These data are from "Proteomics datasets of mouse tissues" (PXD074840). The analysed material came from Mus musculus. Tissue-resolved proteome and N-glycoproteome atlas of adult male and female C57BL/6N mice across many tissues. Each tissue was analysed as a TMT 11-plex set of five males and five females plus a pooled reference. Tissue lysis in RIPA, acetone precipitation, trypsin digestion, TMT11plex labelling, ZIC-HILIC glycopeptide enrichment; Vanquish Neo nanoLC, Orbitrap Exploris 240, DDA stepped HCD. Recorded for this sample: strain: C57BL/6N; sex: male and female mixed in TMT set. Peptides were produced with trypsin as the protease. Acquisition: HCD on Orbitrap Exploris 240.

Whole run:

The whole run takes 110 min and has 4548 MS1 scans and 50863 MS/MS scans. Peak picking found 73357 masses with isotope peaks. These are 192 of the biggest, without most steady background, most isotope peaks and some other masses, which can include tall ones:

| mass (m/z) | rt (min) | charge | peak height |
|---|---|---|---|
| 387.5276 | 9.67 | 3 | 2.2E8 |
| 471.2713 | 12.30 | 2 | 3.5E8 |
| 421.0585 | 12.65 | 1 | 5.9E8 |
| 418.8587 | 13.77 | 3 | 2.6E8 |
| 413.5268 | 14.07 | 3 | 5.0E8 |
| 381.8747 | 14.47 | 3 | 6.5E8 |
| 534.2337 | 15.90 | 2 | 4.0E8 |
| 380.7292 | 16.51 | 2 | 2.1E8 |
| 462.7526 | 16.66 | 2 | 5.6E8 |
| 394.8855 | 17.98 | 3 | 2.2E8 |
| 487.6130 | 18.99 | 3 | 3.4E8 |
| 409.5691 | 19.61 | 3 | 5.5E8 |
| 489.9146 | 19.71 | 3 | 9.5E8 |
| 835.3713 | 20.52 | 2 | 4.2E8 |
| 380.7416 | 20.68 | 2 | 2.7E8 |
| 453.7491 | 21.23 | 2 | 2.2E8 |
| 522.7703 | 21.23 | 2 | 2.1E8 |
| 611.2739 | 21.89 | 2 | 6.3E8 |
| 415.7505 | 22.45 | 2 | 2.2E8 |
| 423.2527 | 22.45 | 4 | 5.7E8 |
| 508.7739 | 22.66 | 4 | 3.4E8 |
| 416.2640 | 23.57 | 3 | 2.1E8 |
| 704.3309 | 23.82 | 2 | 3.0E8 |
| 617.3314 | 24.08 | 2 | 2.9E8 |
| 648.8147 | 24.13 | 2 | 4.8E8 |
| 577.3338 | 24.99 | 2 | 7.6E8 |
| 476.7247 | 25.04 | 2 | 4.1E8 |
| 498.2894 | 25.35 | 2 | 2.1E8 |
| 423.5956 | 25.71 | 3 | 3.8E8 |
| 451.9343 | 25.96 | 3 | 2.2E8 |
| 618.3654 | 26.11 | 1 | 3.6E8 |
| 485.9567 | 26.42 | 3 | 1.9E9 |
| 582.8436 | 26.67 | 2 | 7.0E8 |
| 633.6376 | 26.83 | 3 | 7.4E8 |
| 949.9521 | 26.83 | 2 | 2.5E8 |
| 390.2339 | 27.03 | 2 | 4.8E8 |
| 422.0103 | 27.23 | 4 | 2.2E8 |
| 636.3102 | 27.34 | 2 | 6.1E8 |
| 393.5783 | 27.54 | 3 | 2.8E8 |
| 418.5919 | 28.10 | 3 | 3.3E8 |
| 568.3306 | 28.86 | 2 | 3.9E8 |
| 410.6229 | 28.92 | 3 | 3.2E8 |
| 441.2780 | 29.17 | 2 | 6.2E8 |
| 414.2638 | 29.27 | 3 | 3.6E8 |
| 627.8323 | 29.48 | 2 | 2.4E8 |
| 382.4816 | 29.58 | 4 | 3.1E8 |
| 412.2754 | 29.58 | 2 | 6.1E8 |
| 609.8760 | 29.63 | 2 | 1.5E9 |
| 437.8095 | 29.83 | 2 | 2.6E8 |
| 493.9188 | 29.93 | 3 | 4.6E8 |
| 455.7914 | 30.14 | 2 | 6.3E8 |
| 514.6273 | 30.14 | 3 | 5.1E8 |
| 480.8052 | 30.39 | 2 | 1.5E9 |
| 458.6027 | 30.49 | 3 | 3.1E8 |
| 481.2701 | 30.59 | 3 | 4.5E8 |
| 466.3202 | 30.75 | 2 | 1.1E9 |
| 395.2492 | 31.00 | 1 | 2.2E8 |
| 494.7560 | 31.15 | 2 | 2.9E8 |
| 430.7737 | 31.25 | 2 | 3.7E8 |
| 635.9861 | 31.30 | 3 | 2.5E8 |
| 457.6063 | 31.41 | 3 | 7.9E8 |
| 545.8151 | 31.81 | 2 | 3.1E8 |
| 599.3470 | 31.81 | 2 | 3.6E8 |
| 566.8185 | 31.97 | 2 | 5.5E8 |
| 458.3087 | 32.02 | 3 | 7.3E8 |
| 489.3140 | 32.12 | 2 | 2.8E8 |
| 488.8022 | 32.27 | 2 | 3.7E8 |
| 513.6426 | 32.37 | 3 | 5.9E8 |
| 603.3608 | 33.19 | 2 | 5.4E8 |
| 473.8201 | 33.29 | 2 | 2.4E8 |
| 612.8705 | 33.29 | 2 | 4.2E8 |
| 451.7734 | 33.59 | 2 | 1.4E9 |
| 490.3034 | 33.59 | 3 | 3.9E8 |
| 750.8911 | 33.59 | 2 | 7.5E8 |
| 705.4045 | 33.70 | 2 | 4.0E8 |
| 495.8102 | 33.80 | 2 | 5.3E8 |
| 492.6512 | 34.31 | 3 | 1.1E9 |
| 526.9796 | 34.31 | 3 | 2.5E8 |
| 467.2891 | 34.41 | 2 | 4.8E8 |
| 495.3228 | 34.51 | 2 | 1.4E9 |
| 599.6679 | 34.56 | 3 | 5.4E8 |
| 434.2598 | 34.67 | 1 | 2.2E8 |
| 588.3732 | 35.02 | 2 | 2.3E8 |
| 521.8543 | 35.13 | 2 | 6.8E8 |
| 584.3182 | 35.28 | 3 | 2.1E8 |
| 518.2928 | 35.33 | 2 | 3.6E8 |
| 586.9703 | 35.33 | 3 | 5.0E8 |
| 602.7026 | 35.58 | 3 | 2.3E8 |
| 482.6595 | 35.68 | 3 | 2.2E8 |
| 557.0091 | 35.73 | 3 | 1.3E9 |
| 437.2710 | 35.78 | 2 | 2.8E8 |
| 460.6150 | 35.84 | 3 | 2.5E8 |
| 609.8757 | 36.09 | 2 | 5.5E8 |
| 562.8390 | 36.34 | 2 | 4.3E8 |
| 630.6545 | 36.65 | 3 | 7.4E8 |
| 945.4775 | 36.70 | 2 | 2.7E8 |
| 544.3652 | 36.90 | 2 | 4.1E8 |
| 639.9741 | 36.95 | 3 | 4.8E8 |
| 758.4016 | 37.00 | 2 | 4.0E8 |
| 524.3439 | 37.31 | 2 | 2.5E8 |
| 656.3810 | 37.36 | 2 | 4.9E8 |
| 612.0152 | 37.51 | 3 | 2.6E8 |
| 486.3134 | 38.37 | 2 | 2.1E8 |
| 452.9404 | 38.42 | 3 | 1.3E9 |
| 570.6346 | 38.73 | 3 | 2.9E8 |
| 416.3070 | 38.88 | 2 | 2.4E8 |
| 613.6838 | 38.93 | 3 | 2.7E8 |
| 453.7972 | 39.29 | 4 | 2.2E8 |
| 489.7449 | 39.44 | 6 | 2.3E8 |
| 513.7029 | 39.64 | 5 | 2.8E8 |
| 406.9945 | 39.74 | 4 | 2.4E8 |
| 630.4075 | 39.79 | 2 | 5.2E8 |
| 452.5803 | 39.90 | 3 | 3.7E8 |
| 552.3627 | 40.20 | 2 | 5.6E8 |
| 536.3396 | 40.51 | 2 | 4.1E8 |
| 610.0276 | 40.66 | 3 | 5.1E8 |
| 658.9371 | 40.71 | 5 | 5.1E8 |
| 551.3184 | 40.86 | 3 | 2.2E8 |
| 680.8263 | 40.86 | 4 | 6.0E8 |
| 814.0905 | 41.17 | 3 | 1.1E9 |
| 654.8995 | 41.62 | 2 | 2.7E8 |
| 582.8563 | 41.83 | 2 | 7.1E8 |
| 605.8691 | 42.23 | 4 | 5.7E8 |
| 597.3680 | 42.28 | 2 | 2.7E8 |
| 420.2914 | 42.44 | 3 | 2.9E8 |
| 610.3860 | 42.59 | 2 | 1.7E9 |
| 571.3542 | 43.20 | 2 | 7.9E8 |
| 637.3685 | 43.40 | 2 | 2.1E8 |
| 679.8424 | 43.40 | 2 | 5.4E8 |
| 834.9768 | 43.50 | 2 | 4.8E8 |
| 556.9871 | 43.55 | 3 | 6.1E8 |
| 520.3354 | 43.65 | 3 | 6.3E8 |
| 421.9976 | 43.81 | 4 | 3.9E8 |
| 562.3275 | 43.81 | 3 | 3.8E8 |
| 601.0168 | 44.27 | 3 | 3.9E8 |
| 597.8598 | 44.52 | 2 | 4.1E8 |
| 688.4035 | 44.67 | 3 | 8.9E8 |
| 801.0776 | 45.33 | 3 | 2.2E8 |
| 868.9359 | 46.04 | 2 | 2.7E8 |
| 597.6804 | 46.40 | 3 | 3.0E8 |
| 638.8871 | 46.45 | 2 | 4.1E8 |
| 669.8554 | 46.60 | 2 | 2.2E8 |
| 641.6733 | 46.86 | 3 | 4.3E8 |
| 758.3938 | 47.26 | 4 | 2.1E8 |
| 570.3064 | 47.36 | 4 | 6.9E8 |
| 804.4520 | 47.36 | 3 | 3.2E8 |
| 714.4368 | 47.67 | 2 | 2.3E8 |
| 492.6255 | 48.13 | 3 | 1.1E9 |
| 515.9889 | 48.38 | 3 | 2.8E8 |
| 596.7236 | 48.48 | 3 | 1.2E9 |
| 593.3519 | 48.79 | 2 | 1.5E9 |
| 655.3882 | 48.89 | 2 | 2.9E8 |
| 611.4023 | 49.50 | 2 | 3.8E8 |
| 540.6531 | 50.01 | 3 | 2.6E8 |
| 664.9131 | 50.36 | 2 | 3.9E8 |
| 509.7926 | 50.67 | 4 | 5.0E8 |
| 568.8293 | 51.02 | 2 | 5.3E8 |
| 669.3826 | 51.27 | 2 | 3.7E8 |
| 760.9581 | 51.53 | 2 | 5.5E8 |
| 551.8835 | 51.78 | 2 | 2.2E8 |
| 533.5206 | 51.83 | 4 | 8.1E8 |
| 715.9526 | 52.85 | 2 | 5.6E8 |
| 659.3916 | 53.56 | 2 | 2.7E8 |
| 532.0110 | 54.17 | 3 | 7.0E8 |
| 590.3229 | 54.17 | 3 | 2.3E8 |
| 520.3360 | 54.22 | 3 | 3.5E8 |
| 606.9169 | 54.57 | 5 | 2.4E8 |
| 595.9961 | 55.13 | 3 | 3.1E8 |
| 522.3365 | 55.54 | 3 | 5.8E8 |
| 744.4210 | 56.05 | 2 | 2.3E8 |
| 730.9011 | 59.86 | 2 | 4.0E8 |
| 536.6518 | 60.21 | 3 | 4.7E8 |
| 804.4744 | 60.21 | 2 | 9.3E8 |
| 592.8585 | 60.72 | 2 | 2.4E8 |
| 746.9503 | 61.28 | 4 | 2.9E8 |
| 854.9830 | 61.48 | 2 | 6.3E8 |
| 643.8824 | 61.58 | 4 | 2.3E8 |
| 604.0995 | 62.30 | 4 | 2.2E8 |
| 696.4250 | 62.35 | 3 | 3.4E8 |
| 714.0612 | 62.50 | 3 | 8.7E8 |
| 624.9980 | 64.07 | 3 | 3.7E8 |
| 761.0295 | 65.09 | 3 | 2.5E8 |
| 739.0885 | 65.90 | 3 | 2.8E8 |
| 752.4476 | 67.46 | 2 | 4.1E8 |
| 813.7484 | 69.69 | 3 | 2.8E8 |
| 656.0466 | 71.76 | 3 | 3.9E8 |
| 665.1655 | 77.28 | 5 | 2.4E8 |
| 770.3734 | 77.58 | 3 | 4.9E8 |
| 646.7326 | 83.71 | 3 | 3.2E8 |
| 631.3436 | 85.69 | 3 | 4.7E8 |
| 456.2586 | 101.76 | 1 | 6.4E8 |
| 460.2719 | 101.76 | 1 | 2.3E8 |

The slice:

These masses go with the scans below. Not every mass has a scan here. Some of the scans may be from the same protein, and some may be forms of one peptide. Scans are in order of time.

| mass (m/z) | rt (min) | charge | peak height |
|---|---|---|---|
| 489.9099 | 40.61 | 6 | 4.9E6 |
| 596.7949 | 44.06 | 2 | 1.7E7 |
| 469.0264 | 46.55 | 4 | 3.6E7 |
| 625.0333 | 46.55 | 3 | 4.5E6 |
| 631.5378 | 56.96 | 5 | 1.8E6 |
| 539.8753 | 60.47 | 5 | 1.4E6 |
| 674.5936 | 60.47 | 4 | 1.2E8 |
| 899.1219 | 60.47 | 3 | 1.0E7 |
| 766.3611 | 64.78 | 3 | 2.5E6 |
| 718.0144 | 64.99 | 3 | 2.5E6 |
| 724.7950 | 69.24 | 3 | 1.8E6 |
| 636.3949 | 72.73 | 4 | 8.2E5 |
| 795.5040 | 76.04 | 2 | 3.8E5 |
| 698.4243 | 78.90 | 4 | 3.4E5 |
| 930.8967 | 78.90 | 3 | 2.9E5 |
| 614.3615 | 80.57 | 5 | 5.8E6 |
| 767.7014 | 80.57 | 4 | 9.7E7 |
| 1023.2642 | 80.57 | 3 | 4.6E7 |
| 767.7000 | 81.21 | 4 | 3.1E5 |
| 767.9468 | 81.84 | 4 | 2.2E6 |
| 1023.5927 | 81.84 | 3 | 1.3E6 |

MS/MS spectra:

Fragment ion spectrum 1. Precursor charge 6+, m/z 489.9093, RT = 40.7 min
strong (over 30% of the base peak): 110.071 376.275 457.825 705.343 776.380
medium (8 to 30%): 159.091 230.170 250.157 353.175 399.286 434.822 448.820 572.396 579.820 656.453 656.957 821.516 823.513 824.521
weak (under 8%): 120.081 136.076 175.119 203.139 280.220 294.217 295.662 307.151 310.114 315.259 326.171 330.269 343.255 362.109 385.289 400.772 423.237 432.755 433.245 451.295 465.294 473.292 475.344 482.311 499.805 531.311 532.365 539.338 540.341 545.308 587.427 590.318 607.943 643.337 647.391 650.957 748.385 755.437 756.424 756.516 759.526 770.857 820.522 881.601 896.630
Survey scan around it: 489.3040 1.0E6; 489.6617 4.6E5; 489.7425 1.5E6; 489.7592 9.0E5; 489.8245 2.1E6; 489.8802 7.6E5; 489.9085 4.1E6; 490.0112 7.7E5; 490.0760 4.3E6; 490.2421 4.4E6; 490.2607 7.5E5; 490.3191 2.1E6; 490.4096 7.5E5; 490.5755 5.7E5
Peak assignments:
ion	m/z
immonium H	110.07
immonium F	120.08
immonium W	159.09
intact tag	230.17
int. DHG	310.11
y1	376.28
y2	475.34
y3	532.37
b14^3	607.94
b3	643.34
y4	647.39
b15^3	650.96
b4	756.42
b11^2	770.86
Top candidate: [TMT6plex]-Q[Deamidated]FHLHWGSSDDHGSEHTVDGVK[TMT6plex] - 80%; or something else - 20%

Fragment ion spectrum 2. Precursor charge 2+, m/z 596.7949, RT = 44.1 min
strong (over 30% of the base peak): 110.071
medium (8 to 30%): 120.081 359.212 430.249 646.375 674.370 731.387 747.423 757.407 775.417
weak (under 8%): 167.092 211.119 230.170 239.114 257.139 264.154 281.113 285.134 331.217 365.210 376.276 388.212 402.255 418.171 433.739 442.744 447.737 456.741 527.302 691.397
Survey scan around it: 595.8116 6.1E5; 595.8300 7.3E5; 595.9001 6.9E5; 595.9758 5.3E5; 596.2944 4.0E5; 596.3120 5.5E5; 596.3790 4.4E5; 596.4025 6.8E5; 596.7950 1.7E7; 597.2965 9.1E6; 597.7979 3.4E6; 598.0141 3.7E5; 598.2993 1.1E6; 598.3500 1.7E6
Peak assignments:
ion	m/z
immonium H	110.07
immonium F	120.08
int. TH-28	211.12
intact tag	230.17
int. TH	239.11
int. HF-28	257.14
y2	281.11
int. HF	285.13
a1	331.22
b1	359.21
a2	402.26
y3	418.17
b2	430.25
b6-18^2	447.74
b6^2	456.74
b3	527.30
a4	646.38
b4	674.37
a5	747.42
b5-18	757.41
b5	775.42
Top candidate: [TMT6plex]-EAPFTHFD - 99%

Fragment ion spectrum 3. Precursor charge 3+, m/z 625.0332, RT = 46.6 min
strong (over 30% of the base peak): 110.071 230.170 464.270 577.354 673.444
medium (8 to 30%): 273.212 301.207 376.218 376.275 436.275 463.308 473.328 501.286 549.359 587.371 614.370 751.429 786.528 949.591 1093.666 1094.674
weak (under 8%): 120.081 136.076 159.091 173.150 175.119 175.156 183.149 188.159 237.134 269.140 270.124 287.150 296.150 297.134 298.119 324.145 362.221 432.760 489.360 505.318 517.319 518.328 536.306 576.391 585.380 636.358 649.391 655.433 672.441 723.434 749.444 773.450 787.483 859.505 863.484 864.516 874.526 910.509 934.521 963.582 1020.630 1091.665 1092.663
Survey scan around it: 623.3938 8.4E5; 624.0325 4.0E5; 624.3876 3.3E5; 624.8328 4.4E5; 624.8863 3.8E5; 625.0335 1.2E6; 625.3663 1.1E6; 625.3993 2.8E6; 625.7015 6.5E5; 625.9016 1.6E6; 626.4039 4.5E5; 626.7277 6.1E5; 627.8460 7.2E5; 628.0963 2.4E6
Peak assignments:
ion	m/z
immonium H	110.07
immonium W	159.09
intact tag	230.17
a1	273.21
b1	301.21
b5^2	376.22
y1	376.28
b6^2	432.76
y2	473.33
b3	501.29
y3	587.37
b4	614.37
a5	723.43
b5	751.43
y4	773.45
b6	864.52
y5	910.51
b7	963.58
Top candidate: [TMT6plex]-AAELHLVHWNPK[TMT6plex] - 99%

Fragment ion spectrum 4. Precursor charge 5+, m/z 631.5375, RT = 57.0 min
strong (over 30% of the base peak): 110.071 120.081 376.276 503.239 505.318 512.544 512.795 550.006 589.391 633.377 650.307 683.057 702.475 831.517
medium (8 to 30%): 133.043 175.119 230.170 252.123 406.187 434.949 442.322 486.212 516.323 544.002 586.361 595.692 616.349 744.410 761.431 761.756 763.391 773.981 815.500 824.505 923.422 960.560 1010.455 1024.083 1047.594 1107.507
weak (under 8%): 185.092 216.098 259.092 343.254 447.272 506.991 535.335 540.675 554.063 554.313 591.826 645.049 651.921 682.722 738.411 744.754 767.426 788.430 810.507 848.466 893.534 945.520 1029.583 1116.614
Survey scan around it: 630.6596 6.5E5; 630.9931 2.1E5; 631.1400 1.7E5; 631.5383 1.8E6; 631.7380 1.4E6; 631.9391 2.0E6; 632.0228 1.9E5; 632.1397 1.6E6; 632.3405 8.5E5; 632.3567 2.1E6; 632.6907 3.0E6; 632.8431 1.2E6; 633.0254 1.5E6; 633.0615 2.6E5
Peak assignments:
ion	m/z
immonium H	110.07
immonium F	120.08
immonium C(cam)	133.04
y1	175.12
int. PS	185.09
intact tag	230.17
y4^2	252.12
y3	406.19
b6^3	434.95
y4-17	486.21
y4	503.24
b8^3	516.32
b9^3	550.01
b10^3	595.69
y5	650.31
b6^2	651.92
b12^3	683.06
y6	763.39
b8^2	773.98
b9-18^2	815.50
b9^2	824.51
y7	923.42
y8	1010.46
b12^2	1024.08
y9	1107.51
Top candidate: [TMT6plex]-TK[TMT6plex]GK[TMT6plex]EAPFTHFDPSC[Carbamidomethyl]LFPAC[Carbamidomethyl]R - 99%
Likely interfering peptide: [TMT6plex]-IVFLEESSQQEK[TMT6plex] (3+), giving y1 376.28, b2 442.32, y2 505.32, b3 589.39, y3 633.38, b4 702.48, y4 761.43, b5 831.52, y5 848.47, b6 960.56, b7 1047.59

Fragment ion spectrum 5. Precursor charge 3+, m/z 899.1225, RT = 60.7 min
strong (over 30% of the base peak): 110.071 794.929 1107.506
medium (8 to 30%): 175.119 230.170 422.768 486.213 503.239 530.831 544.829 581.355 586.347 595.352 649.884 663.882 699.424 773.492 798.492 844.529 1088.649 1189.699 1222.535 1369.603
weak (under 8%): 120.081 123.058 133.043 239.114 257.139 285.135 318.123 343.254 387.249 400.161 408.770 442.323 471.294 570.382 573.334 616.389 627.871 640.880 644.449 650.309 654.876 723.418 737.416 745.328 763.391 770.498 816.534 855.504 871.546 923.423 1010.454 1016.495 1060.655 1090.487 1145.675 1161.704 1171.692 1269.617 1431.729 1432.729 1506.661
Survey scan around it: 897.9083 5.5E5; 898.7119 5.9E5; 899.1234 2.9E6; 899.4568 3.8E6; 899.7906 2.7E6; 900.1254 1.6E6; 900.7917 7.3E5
Relative to scan 4, this peptide measures about 458.31 Da lighter. Shared peaks include scan 4's y1, y4, y5, y6, y7, y8 and y9. Moved by the same mass, divided by the ion's charge: that scan's b6^2 to 422.77 (b4^2 here), b8^2 to 544.83 (b6^2 here), b9^2 to 595.35 (b7^2 here), b12^2 to 794.93 (b10^2 here).
Peak assignments:
ion	m/z
immonium H	110.07
immonium F	120.08
immonium C(cam)	133.04
y1	175.12
intact tag	230.17
int. TH	239.11
int. HF-28	257.14
int. HF	285.14
y2-17	318.12
b3^2	387.25
int. HFD	400.16
b4^2	422.77
b5^2	471.29
y4-17	486.21
y4	503.24
b6^2	544.83
b7-18^2	586.35
b7^2	595.35
b2	644.45
y5	650.31
b8-18^2	654.88
b8^2	663.88
b9^2	737.42
y12-17^2	745.33
y6	763.39
b3	773.49
b10^2	794.93
a4	816.53
b4	844.53
y7	923.42
y8	1010.45
a6	1060.66
b6	1088.65
y9-17	1090.49
y9	1107.51
a7	1161.70
b7-18	1171.69
b7	1189.70
y10	1222.54
y11	1369.60
y12	1506.66
Top candidate: [TMT6plex]-GK[TMT6plex]EAPFTHFDPSC[Carbamidomethyl]LFPAC[Carbamidomethyl]R - 99%

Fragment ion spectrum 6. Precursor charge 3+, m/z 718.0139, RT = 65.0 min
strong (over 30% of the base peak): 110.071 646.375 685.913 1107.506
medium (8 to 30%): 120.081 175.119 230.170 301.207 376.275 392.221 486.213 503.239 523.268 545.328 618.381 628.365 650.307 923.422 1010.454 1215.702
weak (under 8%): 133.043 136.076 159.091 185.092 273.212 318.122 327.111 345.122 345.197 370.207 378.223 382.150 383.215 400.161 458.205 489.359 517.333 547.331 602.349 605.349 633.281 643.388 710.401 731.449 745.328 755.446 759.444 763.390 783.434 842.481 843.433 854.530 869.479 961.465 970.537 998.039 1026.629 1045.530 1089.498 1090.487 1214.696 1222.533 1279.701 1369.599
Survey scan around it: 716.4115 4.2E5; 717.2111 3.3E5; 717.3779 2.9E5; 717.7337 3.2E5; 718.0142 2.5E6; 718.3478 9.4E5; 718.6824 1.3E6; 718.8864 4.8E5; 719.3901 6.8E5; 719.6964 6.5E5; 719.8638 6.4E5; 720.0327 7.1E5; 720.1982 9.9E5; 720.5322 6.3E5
Relative to scan 5, the neutral mass is about 543.33 Da lighter. Shared peaks include that scan's y4, y5, y6, y7, y8, y9, y10 and y11. Moved by the same mass, divided by the ion's charge: that scan's b4 to 301.21 (b1 here), b6 to 545.33 (b3 here), b7 to 646.38 (b4 here), b8^2 to 392.22 (b5^2 here), b10^2 to 523.27 (b7^2 here).
Peak assignments:
ion	m/z
immonium H	110.07
immonium F	120.08
immonium C(cam)	133.04
y1	175.12
int. PS	185.09
intact tag	230.17
a1	273.21
b1	301.21
y2-17	318.12
int. PSC[Carbamidomethyl]-18	327.11
int. PSC[Carbamidomethyl]	345.12
b5-18^2	383.22
b5^2	392.22
int. HFD	400.16
int. PSC[Carbamidomethyl]L	458.21
y4-17	486.21
y4	503.24
a3	517.33
b7^2	523.27
b3	545.33
a4	618.38
b4-18	628.37
y5-17	633.28
b4	646.38
y5	650.31
int. PFTHFD	745.33
y6	763.39
b5	783.43
y7	923.42
y8	1010.45
b7	1045.53
y9-18	1089.50
y9-17	1090.49
y9	1107.51
y10	1222.53
y11	1369.60
Top candidate: [TMT6plex]-APFTHFDPSC[Carbamidomethyl]LFPAC[Carbamidomethyl]R - 99%

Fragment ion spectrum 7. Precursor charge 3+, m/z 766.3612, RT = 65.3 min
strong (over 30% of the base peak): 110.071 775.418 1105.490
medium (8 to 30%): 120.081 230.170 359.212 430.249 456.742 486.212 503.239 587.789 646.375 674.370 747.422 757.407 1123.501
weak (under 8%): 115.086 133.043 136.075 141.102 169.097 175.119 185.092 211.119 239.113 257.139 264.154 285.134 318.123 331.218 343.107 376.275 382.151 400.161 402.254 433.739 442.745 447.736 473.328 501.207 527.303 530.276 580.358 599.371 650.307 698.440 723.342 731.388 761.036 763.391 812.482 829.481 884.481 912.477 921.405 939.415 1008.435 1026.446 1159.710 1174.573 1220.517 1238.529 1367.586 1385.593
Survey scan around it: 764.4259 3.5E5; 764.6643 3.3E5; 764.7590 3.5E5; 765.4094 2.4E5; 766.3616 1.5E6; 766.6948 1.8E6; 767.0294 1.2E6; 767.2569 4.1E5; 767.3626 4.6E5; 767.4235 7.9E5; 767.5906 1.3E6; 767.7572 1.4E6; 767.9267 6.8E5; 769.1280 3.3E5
Peak assignments: nothing assigned
Top candidate: no reliable match

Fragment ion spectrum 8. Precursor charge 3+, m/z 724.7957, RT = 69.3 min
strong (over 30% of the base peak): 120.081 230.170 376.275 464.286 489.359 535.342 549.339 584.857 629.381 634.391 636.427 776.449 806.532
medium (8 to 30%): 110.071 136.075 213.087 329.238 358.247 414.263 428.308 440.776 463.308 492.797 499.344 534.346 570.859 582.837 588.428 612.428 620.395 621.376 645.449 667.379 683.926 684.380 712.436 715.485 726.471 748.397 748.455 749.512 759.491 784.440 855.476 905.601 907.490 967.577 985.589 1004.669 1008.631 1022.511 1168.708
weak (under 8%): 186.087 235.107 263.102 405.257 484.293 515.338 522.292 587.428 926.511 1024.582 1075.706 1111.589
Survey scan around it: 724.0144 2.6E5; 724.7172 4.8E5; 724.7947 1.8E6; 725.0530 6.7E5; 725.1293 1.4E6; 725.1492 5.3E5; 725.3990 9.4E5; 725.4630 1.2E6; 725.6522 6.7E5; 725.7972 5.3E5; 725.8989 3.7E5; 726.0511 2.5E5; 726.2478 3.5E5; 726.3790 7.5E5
Peak assignments:
ion	m/z
immonium F	120.08
int. PD	213.09
intact tag	230.17
b2^2	358.25
y1	376.28
b4^2	464.29
y2	489.36
b5^2	492.80
b6^2	549.34
b7^2	584.86
b1	587.43
b8^2	634.39
y3	636.43
b9^2	683.93
b10^2	712.44
b2	715.49
y4	749.51
y5	806.53
y6	905.60
y7	1004.67
y8	1075.71
b7	1168.71
Top candidate: [TMT6plex]-K[TMT6plex]QPDGIAVVGIFLK[TMT6plex] - 99%

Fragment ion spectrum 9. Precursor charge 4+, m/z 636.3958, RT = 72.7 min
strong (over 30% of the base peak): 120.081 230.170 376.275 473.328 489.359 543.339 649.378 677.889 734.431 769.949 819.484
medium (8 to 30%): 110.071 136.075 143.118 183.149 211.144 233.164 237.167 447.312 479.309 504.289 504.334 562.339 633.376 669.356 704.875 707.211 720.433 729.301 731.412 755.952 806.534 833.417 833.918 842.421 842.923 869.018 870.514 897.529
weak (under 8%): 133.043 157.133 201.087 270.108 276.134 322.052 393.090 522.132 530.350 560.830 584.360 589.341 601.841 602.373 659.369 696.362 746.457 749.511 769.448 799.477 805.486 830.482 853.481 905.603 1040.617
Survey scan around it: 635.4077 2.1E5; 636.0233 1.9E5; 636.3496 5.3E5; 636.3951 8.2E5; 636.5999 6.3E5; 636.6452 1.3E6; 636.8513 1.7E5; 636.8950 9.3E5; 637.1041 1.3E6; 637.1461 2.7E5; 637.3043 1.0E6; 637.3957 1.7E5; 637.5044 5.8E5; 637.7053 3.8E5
Compared with scan 8, this peptide measures about 370.19 Da heavier. Recurring here: scan 8's y1, y2, y4, y5 and y6. Moved by the same mass, divided by the ion's charge: scan 8's b2^2 to 543.34 (b6^2 here), b4^2 to 649.38 (b8^2 here), b5^2 to 677.89 (b9^2 here), b6^2 to 734.43 (b10^2 here), b7^2 to 769.95 (b11^2 here).
Peak assignments:
ion	m/z
immonium F	120.08
int. EA	201.09
intact tag	230.17
int. PDG	270.11
y1	376.28
b5^2	479.31
y2	489.36
b6^2	543.34
b8^2	649.38
b9^2	677.89
b10^2	734.43
y4	749.51
b11^2	769.95
y5	806.53
b12^2	819.48
b13^2	869.02
b14^2	897.53
y6	905.60
Top candidate: [TMT6plex]-GEALK[TMT6plex]QPDGIAVVGIFLK[TMT6plex] - 99%

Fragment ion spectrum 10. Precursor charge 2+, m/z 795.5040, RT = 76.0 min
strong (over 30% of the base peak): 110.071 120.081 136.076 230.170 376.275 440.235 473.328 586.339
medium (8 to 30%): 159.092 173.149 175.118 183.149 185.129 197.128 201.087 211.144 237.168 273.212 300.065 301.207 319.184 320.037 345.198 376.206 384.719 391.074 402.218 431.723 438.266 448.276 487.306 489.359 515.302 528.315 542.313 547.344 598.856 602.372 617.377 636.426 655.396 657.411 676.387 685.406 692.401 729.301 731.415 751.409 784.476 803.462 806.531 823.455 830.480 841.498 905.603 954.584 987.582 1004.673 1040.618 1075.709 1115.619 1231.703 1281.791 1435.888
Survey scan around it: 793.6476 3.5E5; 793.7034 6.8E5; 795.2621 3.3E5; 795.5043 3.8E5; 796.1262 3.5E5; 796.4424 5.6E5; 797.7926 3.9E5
Relative to scan 8, this peptide measures about 582.37 Da lighter. Recurring here: that scan's y1, y2, y3, y5, y6, y7 and y8. Shifted by that mass: scan 8's b7 to 586.34 (b4 here).
Peak assignments:
ion	m/z
immonium F	120.08
intact tag	230.17
b1	345.20
y1	376.28
b2	402.22
a3	487.31
y2	489.36
b3	515.30
b4	586.34
y3	636.43
a5	657.41
b5	685.41
b6	784.48
y5	806.53
b7	841.50
y6	905.60
b8	954.58
y7	1004.67
y8	1075.71
Top candidate: [TMT6plex]-DGIAVVGIFLK[TMT6plex] - 99%

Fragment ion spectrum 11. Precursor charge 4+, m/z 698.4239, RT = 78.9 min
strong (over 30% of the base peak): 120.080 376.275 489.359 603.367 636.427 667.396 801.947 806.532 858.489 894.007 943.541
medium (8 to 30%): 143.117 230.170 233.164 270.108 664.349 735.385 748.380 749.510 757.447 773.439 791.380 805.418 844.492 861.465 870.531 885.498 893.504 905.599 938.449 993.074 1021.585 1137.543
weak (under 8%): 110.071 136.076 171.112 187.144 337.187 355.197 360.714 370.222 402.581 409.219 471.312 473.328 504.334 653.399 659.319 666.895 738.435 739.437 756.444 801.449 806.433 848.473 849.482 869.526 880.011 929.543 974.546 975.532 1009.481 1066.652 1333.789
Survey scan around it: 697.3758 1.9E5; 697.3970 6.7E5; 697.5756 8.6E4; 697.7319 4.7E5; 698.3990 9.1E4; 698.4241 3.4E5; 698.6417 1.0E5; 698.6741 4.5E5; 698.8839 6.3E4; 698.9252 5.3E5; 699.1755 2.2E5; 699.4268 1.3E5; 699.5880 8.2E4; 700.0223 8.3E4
Relative to scan 9, this peptide measures about 248.11 Da heavier. Recurring here: scan 9's y1, y2, y4, y5 and y6. Moved by the same mass, divided by the ion's charge: that scan's b5^2 to 603.37 (b7^2 here), b6^2 to 667.40 (b8^2 here), b8^2 to 773.44 (b10^2 here), b9^2 to 801.95 (b11^2 here), b10^2 to 858.49 (b12^2 here).
Peak assignments:
ion	m/z
immonium F	120.08
int. GI-28	143.12
int. GI	171.11
intact tag	230.17
int. PDG	270.11
y1	376.28
y2	489.36
b7^2	603.37
y3	636.43
b4	664.35
b8^2	667.40
b5	735.39
y4	749.51
b10^2	773.44
b11^2	801.95
y5	806.53
b6	848.47
b12-18^2	849.48
b12^2	858.49
b13-17^2	885.50
b13^2	894.01
y6	905.60
b14^2	943.54
b15^2	993.07
b16^2	1021.59
b8	1333.79
Top candidate: [TMT6plex]-TFGEALK[TMT6plex]QPDGIAVVGIFLK[TMT6plex] - 99%

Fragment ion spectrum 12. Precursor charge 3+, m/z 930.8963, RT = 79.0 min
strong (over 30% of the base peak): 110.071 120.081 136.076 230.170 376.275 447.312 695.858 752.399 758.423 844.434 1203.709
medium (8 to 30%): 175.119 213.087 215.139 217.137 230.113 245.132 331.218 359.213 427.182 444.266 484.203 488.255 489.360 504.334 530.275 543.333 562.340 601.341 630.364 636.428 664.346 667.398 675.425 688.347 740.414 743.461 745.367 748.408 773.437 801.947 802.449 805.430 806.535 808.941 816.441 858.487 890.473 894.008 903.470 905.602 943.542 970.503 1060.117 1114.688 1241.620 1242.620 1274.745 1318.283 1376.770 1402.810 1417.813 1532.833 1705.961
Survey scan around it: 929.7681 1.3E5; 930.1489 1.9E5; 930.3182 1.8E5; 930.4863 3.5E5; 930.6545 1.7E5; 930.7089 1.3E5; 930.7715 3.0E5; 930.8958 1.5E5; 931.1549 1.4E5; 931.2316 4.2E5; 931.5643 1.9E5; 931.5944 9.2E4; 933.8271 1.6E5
The same neutral mass as scan 11, in a different charge state and at about the same time. The peaks in common include that scan's b12^2, b13^2, b14^2, y1, y2, y3, y5 and y6.
Peak assignments:
ion	m/z
immonium F	120.08
intact tag	230.17
b1	331.22
y1	376.28
y2	489.36
y3	636.43
b4	664.35
b8^2	667.40
b10^2	773.44
b11^2	801.95
b11^2 iso1	802.45
y5	806.54
b12^2	858.49
b13^2	894.01
y6	905.60
b14^2	943.54
Top candidate: [TMT6plex]-TFGEALK[TMT6plex]QPDGIAVVGIFLK[TMT6plex] - 99%

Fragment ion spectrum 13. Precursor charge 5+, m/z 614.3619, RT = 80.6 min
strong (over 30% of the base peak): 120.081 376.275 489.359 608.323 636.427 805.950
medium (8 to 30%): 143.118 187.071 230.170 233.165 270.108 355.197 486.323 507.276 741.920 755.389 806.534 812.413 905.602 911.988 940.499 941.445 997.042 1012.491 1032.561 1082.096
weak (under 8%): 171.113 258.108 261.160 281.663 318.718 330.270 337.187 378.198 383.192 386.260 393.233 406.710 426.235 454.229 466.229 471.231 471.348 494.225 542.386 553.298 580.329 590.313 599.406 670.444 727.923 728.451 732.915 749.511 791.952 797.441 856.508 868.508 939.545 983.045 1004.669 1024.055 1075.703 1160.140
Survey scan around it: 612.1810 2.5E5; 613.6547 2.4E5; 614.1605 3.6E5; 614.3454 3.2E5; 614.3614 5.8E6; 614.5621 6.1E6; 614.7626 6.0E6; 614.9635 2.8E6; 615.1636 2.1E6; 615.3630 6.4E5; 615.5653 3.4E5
Against scan 12, the neutral mass is about 277.11 Da heavier. The peaks in common include that scan's y1, y2, y3, y5 and y6. Shifted by that mass, divided by the ion's charge: that scan's b1 to 608.32 (b3 here), b8^2 to 805.95 (b10^2 here), b10^2 to 911.99 (b12^2 here), b11^2 to 940.50 (b13^2 here), b12^2 to 997.04 (b14^2 here).
Peak assignments:
ion	m/z
immonium F	120.08
int. GI-28	143.12
int. GI	171.11
int. GE	187.07
intact tag	230.17
int. IF-28	233.17
int. GEA	258.11
int. IF	261.16
int. PDG	270.11
y3^2	318.72
y1	376.28
int. PDGI	383.19
b1	393.23
int. PDGIA	454.23
y2-18	471.35
int. K[TMT6plex]Q	486.32
y2	489.36
b2	507.28
int. ALK[TMT6plex]	542.39
int. PDGIAV	553.30
a3	580.33
b3-18	590.31
int. LK[TMT6plex]Q	599.41
b3	608.32
y3	636.43
int. ALK[TMT6plex]Q	670.44
b9-18^2	732.92
b9^2	741.92
y4	749.51
b4	755.39
b10-17^2	797.44
b10^2	805.95
y5	806.53
b5	812.41
y6	905.60
b12^2	911.99
b13^2	940.50
b14^2	997.04
y7	1004.67
b7	1012.49
b15-17^2	1024.06
b15^2	1032.56
y8	1075.70
b16^2	1082.10
b18^2	1160.14
Top candidate: [TMT6plex]-YNTFGEALK[TMT6plex]QPDGIAVVGIFLK[TMT6plex] - 99%

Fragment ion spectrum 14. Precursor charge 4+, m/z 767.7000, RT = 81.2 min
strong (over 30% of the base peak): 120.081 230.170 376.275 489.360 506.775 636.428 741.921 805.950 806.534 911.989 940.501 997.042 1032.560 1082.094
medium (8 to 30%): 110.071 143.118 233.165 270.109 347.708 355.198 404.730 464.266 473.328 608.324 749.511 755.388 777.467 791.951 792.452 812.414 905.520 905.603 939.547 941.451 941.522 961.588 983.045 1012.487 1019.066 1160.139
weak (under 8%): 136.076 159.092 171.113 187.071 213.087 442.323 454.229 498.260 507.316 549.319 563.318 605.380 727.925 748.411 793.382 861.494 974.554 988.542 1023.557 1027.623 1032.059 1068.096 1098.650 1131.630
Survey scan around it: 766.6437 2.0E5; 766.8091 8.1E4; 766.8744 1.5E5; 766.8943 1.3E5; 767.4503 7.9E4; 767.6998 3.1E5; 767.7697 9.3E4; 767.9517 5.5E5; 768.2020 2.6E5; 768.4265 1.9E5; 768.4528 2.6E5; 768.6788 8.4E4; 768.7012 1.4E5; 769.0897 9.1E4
Same neutral mass as scan 13, in a different charge state. Shared peaks include that scan's b16^2, b18^2, y1, y2, y3, y4, y5 and y6.
Peak assignments:
ion	m/z
immonium F	120.08
immonium Y	136.08
int. GI-28	143.12
int. GI	171.11
int. GE	187.07
int. PD	213.09
intact tag	230.17
int. PDG	270.11
y1	376.28
int. PDGIA	454.23
y2	489.36
b3	608.32
y3	636.43
b9^2	741.92
y4	749.51
b4	755.39
b10^2	805.95
y5	806.53
b5	812.41
y6	905.60
b12^2	911.99
b13^2	940.50
b6	941.45
b14^2	997.04
b7	1012.49
b15-18^2	1023.56
b15^2	1032.56
b16^2	1082.09
b17^2	1131.63
b18^2	1160.14
Top candidate: [TMT6plex]-YNTFGEALK[TMT6plex]QPDGIAVVGIFLK[TMT6plex] - 99%
Likely interfering peptide: [TMT6plex]-VIHDNFGIVEGLM[Oxidation]TTVHAITATQK[TMT6plex] (4+), giving b2 442.32, y3 605.38, y5 777.47, y7 961.59, y8 1098.65

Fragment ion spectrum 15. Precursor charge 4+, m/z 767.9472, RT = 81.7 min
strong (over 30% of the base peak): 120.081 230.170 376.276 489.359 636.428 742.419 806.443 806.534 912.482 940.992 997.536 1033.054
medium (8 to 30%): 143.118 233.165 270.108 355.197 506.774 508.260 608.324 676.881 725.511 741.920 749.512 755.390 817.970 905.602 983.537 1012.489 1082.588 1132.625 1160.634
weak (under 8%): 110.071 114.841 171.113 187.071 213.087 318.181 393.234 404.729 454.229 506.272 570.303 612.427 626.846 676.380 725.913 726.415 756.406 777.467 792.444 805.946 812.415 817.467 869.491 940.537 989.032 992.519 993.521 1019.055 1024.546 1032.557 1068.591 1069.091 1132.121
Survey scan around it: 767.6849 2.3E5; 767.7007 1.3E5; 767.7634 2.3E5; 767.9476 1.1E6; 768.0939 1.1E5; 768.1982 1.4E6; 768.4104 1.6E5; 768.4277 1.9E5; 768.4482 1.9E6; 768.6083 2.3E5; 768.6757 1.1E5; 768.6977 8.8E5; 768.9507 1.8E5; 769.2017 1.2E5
Relative to scan 13, this peptide measures about 0.99 Da heavier. Shared peaks include scan 13's b7, b9^2, y1, y2, y3, y4, y5 and y6. Shifted by that mass, divided by the ion's charge: scan 13's b10^2 to 806.44, b12^2 to 912.48, b13^2 to 940.99, b14^2 to 997.54, b15^2 to 1033.05.
Peak assignments:
ion	m/z
immonium F	120.08
int. GI-28	143.12
int. GI	171.11
int. GE	187.07
int. PD	213.09
intact tag	230.17
int. PDG	270.11
int. GIF	318.18
y1	376.28
b1	393.23
int. PDGIA	454.23
y2	489.36
b3	608.32
y3	636.43
b9^2	741.92
b9^2 iso1	742.42
y4	749.51
b4	755.39
b10^2	806.44
y5	806.53
b5	812.42
y6	905.60
b12^2	912.48
b13^2	940.99
b14^2	997.54
b7	1012.49
b15-17^2	1024.55
b15^2	1033.05
b16^2	1082.59
b17^2	1132.12
b17^2 iso1	1132.63
b18^2	1160.63
Top candidate: [TMT6plex]-YNTFGEALK[TMT6plex]Q[Deamidated]PDGIAVVGIFLK[TMT6plex] - 98%

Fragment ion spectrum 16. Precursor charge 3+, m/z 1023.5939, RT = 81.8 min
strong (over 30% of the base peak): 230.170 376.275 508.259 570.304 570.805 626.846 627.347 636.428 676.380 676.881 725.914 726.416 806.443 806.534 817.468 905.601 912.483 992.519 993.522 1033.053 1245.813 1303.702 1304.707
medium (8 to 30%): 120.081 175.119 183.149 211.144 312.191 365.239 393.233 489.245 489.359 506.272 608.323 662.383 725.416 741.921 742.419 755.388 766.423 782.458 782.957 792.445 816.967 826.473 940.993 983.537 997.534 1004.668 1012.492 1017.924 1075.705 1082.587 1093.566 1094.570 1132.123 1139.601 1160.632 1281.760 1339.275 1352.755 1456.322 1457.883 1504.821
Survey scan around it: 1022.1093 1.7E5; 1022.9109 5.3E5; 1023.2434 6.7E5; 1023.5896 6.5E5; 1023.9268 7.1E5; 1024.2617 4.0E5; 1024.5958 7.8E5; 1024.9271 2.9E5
The same neutral mass as scan 15, at another charge and at about the same time. The peaks in common include that scan's b16^2, b17^2, b18^2, y1, y2, y3, y5 and y6.
Peak assignments:
ion	m/z
immonium F	120.08
intact tag	230.17
a1	365.24
y1	376.28
b1	393.23
y2	489.36
b3	608.32
y3	636.43
b9^2	741.92
b9^2 iso1	742.42
b4	755.39
b10^2	806.44
y5	806.53
y6	905.60
b12^2	912.48
b13^2	940.99
b14^2	997.53
y7	1004.67
b7	1012.49
p-17^3	1017.92
b15^2	1033.05
y8	1075.71
b16^2	1082.59
b17^2	1132.12
b18^2	1160.63
y10	1245.81
y20^2	1281.76
y12	1457.88
Top candidate: [TMT6plex]-YNTFGEALK[TMT6plex]Q[Deamidated]PDGIAVVGIFLK[TMT6plex] - 98%

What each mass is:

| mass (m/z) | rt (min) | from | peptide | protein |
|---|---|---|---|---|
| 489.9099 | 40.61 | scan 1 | [TMT6plex]-Q[Deamidated]FHLHWGSSDDHGSEHTVDGVK[TMT6plex] (uncertain) | Ca3, if the peptide is right |
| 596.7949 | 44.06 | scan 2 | [TMT6plex]-EAPFTHFD | Ca3 |
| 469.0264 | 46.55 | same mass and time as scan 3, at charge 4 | [TMT6plex]-AAELHLVHWNPK[TMT6plex] | Ca3 |
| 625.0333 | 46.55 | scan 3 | [TMT6plex]-AAELHLVHWNPK[TMT6plex] | Ca3 |
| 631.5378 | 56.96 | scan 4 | [TMT6plex]-TK[TMT6plex]GK[TMT6plex]EAPFTHFDPSC[Carbamidomethyl]LFPAC[Carbamidomethyl]R | Ca3 |
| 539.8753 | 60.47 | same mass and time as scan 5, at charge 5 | [TMT6plex]-GK[TMT6plex]EAPFTHFDPSC[Carbamidomethyl]LFPAC[Carbamidomethyl]R | Ca3 |
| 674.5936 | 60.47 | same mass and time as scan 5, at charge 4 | [TMT6plex]-GK[TMT6plex]EAPFTHFDPSC[Carbamidomethyl]LFPAC[Carbamidomethyl]R | Ca3 |
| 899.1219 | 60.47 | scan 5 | [TMT6plex]-GK[TMT6plex]EAPFTHFDPSC[Carbamidomethyl]LFPAC[Carbamidomethyl]R | Ca3 |
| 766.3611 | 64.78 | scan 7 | unknown | - |
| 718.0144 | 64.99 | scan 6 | [TMT6plex]-APFTHFDPSC[Carbamidomethyl]LFPAC[Carbamidomethyl]R | Ca3 |
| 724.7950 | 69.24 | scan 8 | [TMT6plex]-K[TMT6plex]QPDGIAVVGIFLK[TMT6plex] | Ca3 |
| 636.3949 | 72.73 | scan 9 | [TMT6plex]-GEALK[TMT6plex]QPDGIAVVGIFLK[TMT6plex] | Ca3 |
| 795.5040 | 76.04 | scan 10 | [TMT6plex]-DGIAVVGIFLK[TMT6plex] | Ca3 |
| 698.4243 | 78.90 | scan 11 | [TMT6plex]-TFGEALK[TMT6plex]QPDGIAVVGIFLK[TMT6plex] | Ca3 |
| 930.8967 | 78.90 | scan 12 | [TMT6plex]-TFGEALK[TMT6plex]QPDGIAVVGIFLK[TMT6plex] | Ca3 |
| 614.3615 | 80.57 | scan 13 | [TMT6plex]-YNTFGEALK[TMT6plex]QPDGIAVVGIFLK[TMT6plex] | Ca3 |
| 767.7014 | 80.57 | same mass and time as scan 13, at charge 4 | [TMT6plex]-YNTFGEALK[TMT6plex]QPDGIAVVGIFLK[TMT6plex] | Ca3 |
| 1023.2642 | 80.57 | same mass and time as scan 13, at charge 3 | [TMT6plex]-YNTFGEALK[TMT6plex]QPDGIAVVGIFLK[TMT6plex] | Ca3 |
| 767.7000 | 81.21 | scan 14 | [TMT6plex]-YNTFGEALK[TMT6plex]QPDGIAVVGIFLK[TMT6plex] | Ca3 |
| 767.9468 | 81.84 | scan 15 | [TMT6plex]-YNTFGEALK[TMT6plex]Q[Deamidated]PDGIAVVGIFLK[TMT6plex] | Ca3 |
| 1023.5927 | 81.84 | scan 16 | [TMT6plex]-YNTFGEALK[TMT6plex]Q[Deamidated]PDGIAVVGIFLK[TMT6plex] | Ca3 |

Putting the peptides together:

- Scans 2, 3, 4, 5, 6, 8, 9, 10, 11, 12, 13, 14, 15 and 16: 10 peptides of Carbonic anhydrase 3 (Ca3, P16015). These scans cover residues 115-148 and 168-188 of its 260 residues. Scan 1 may belong here too.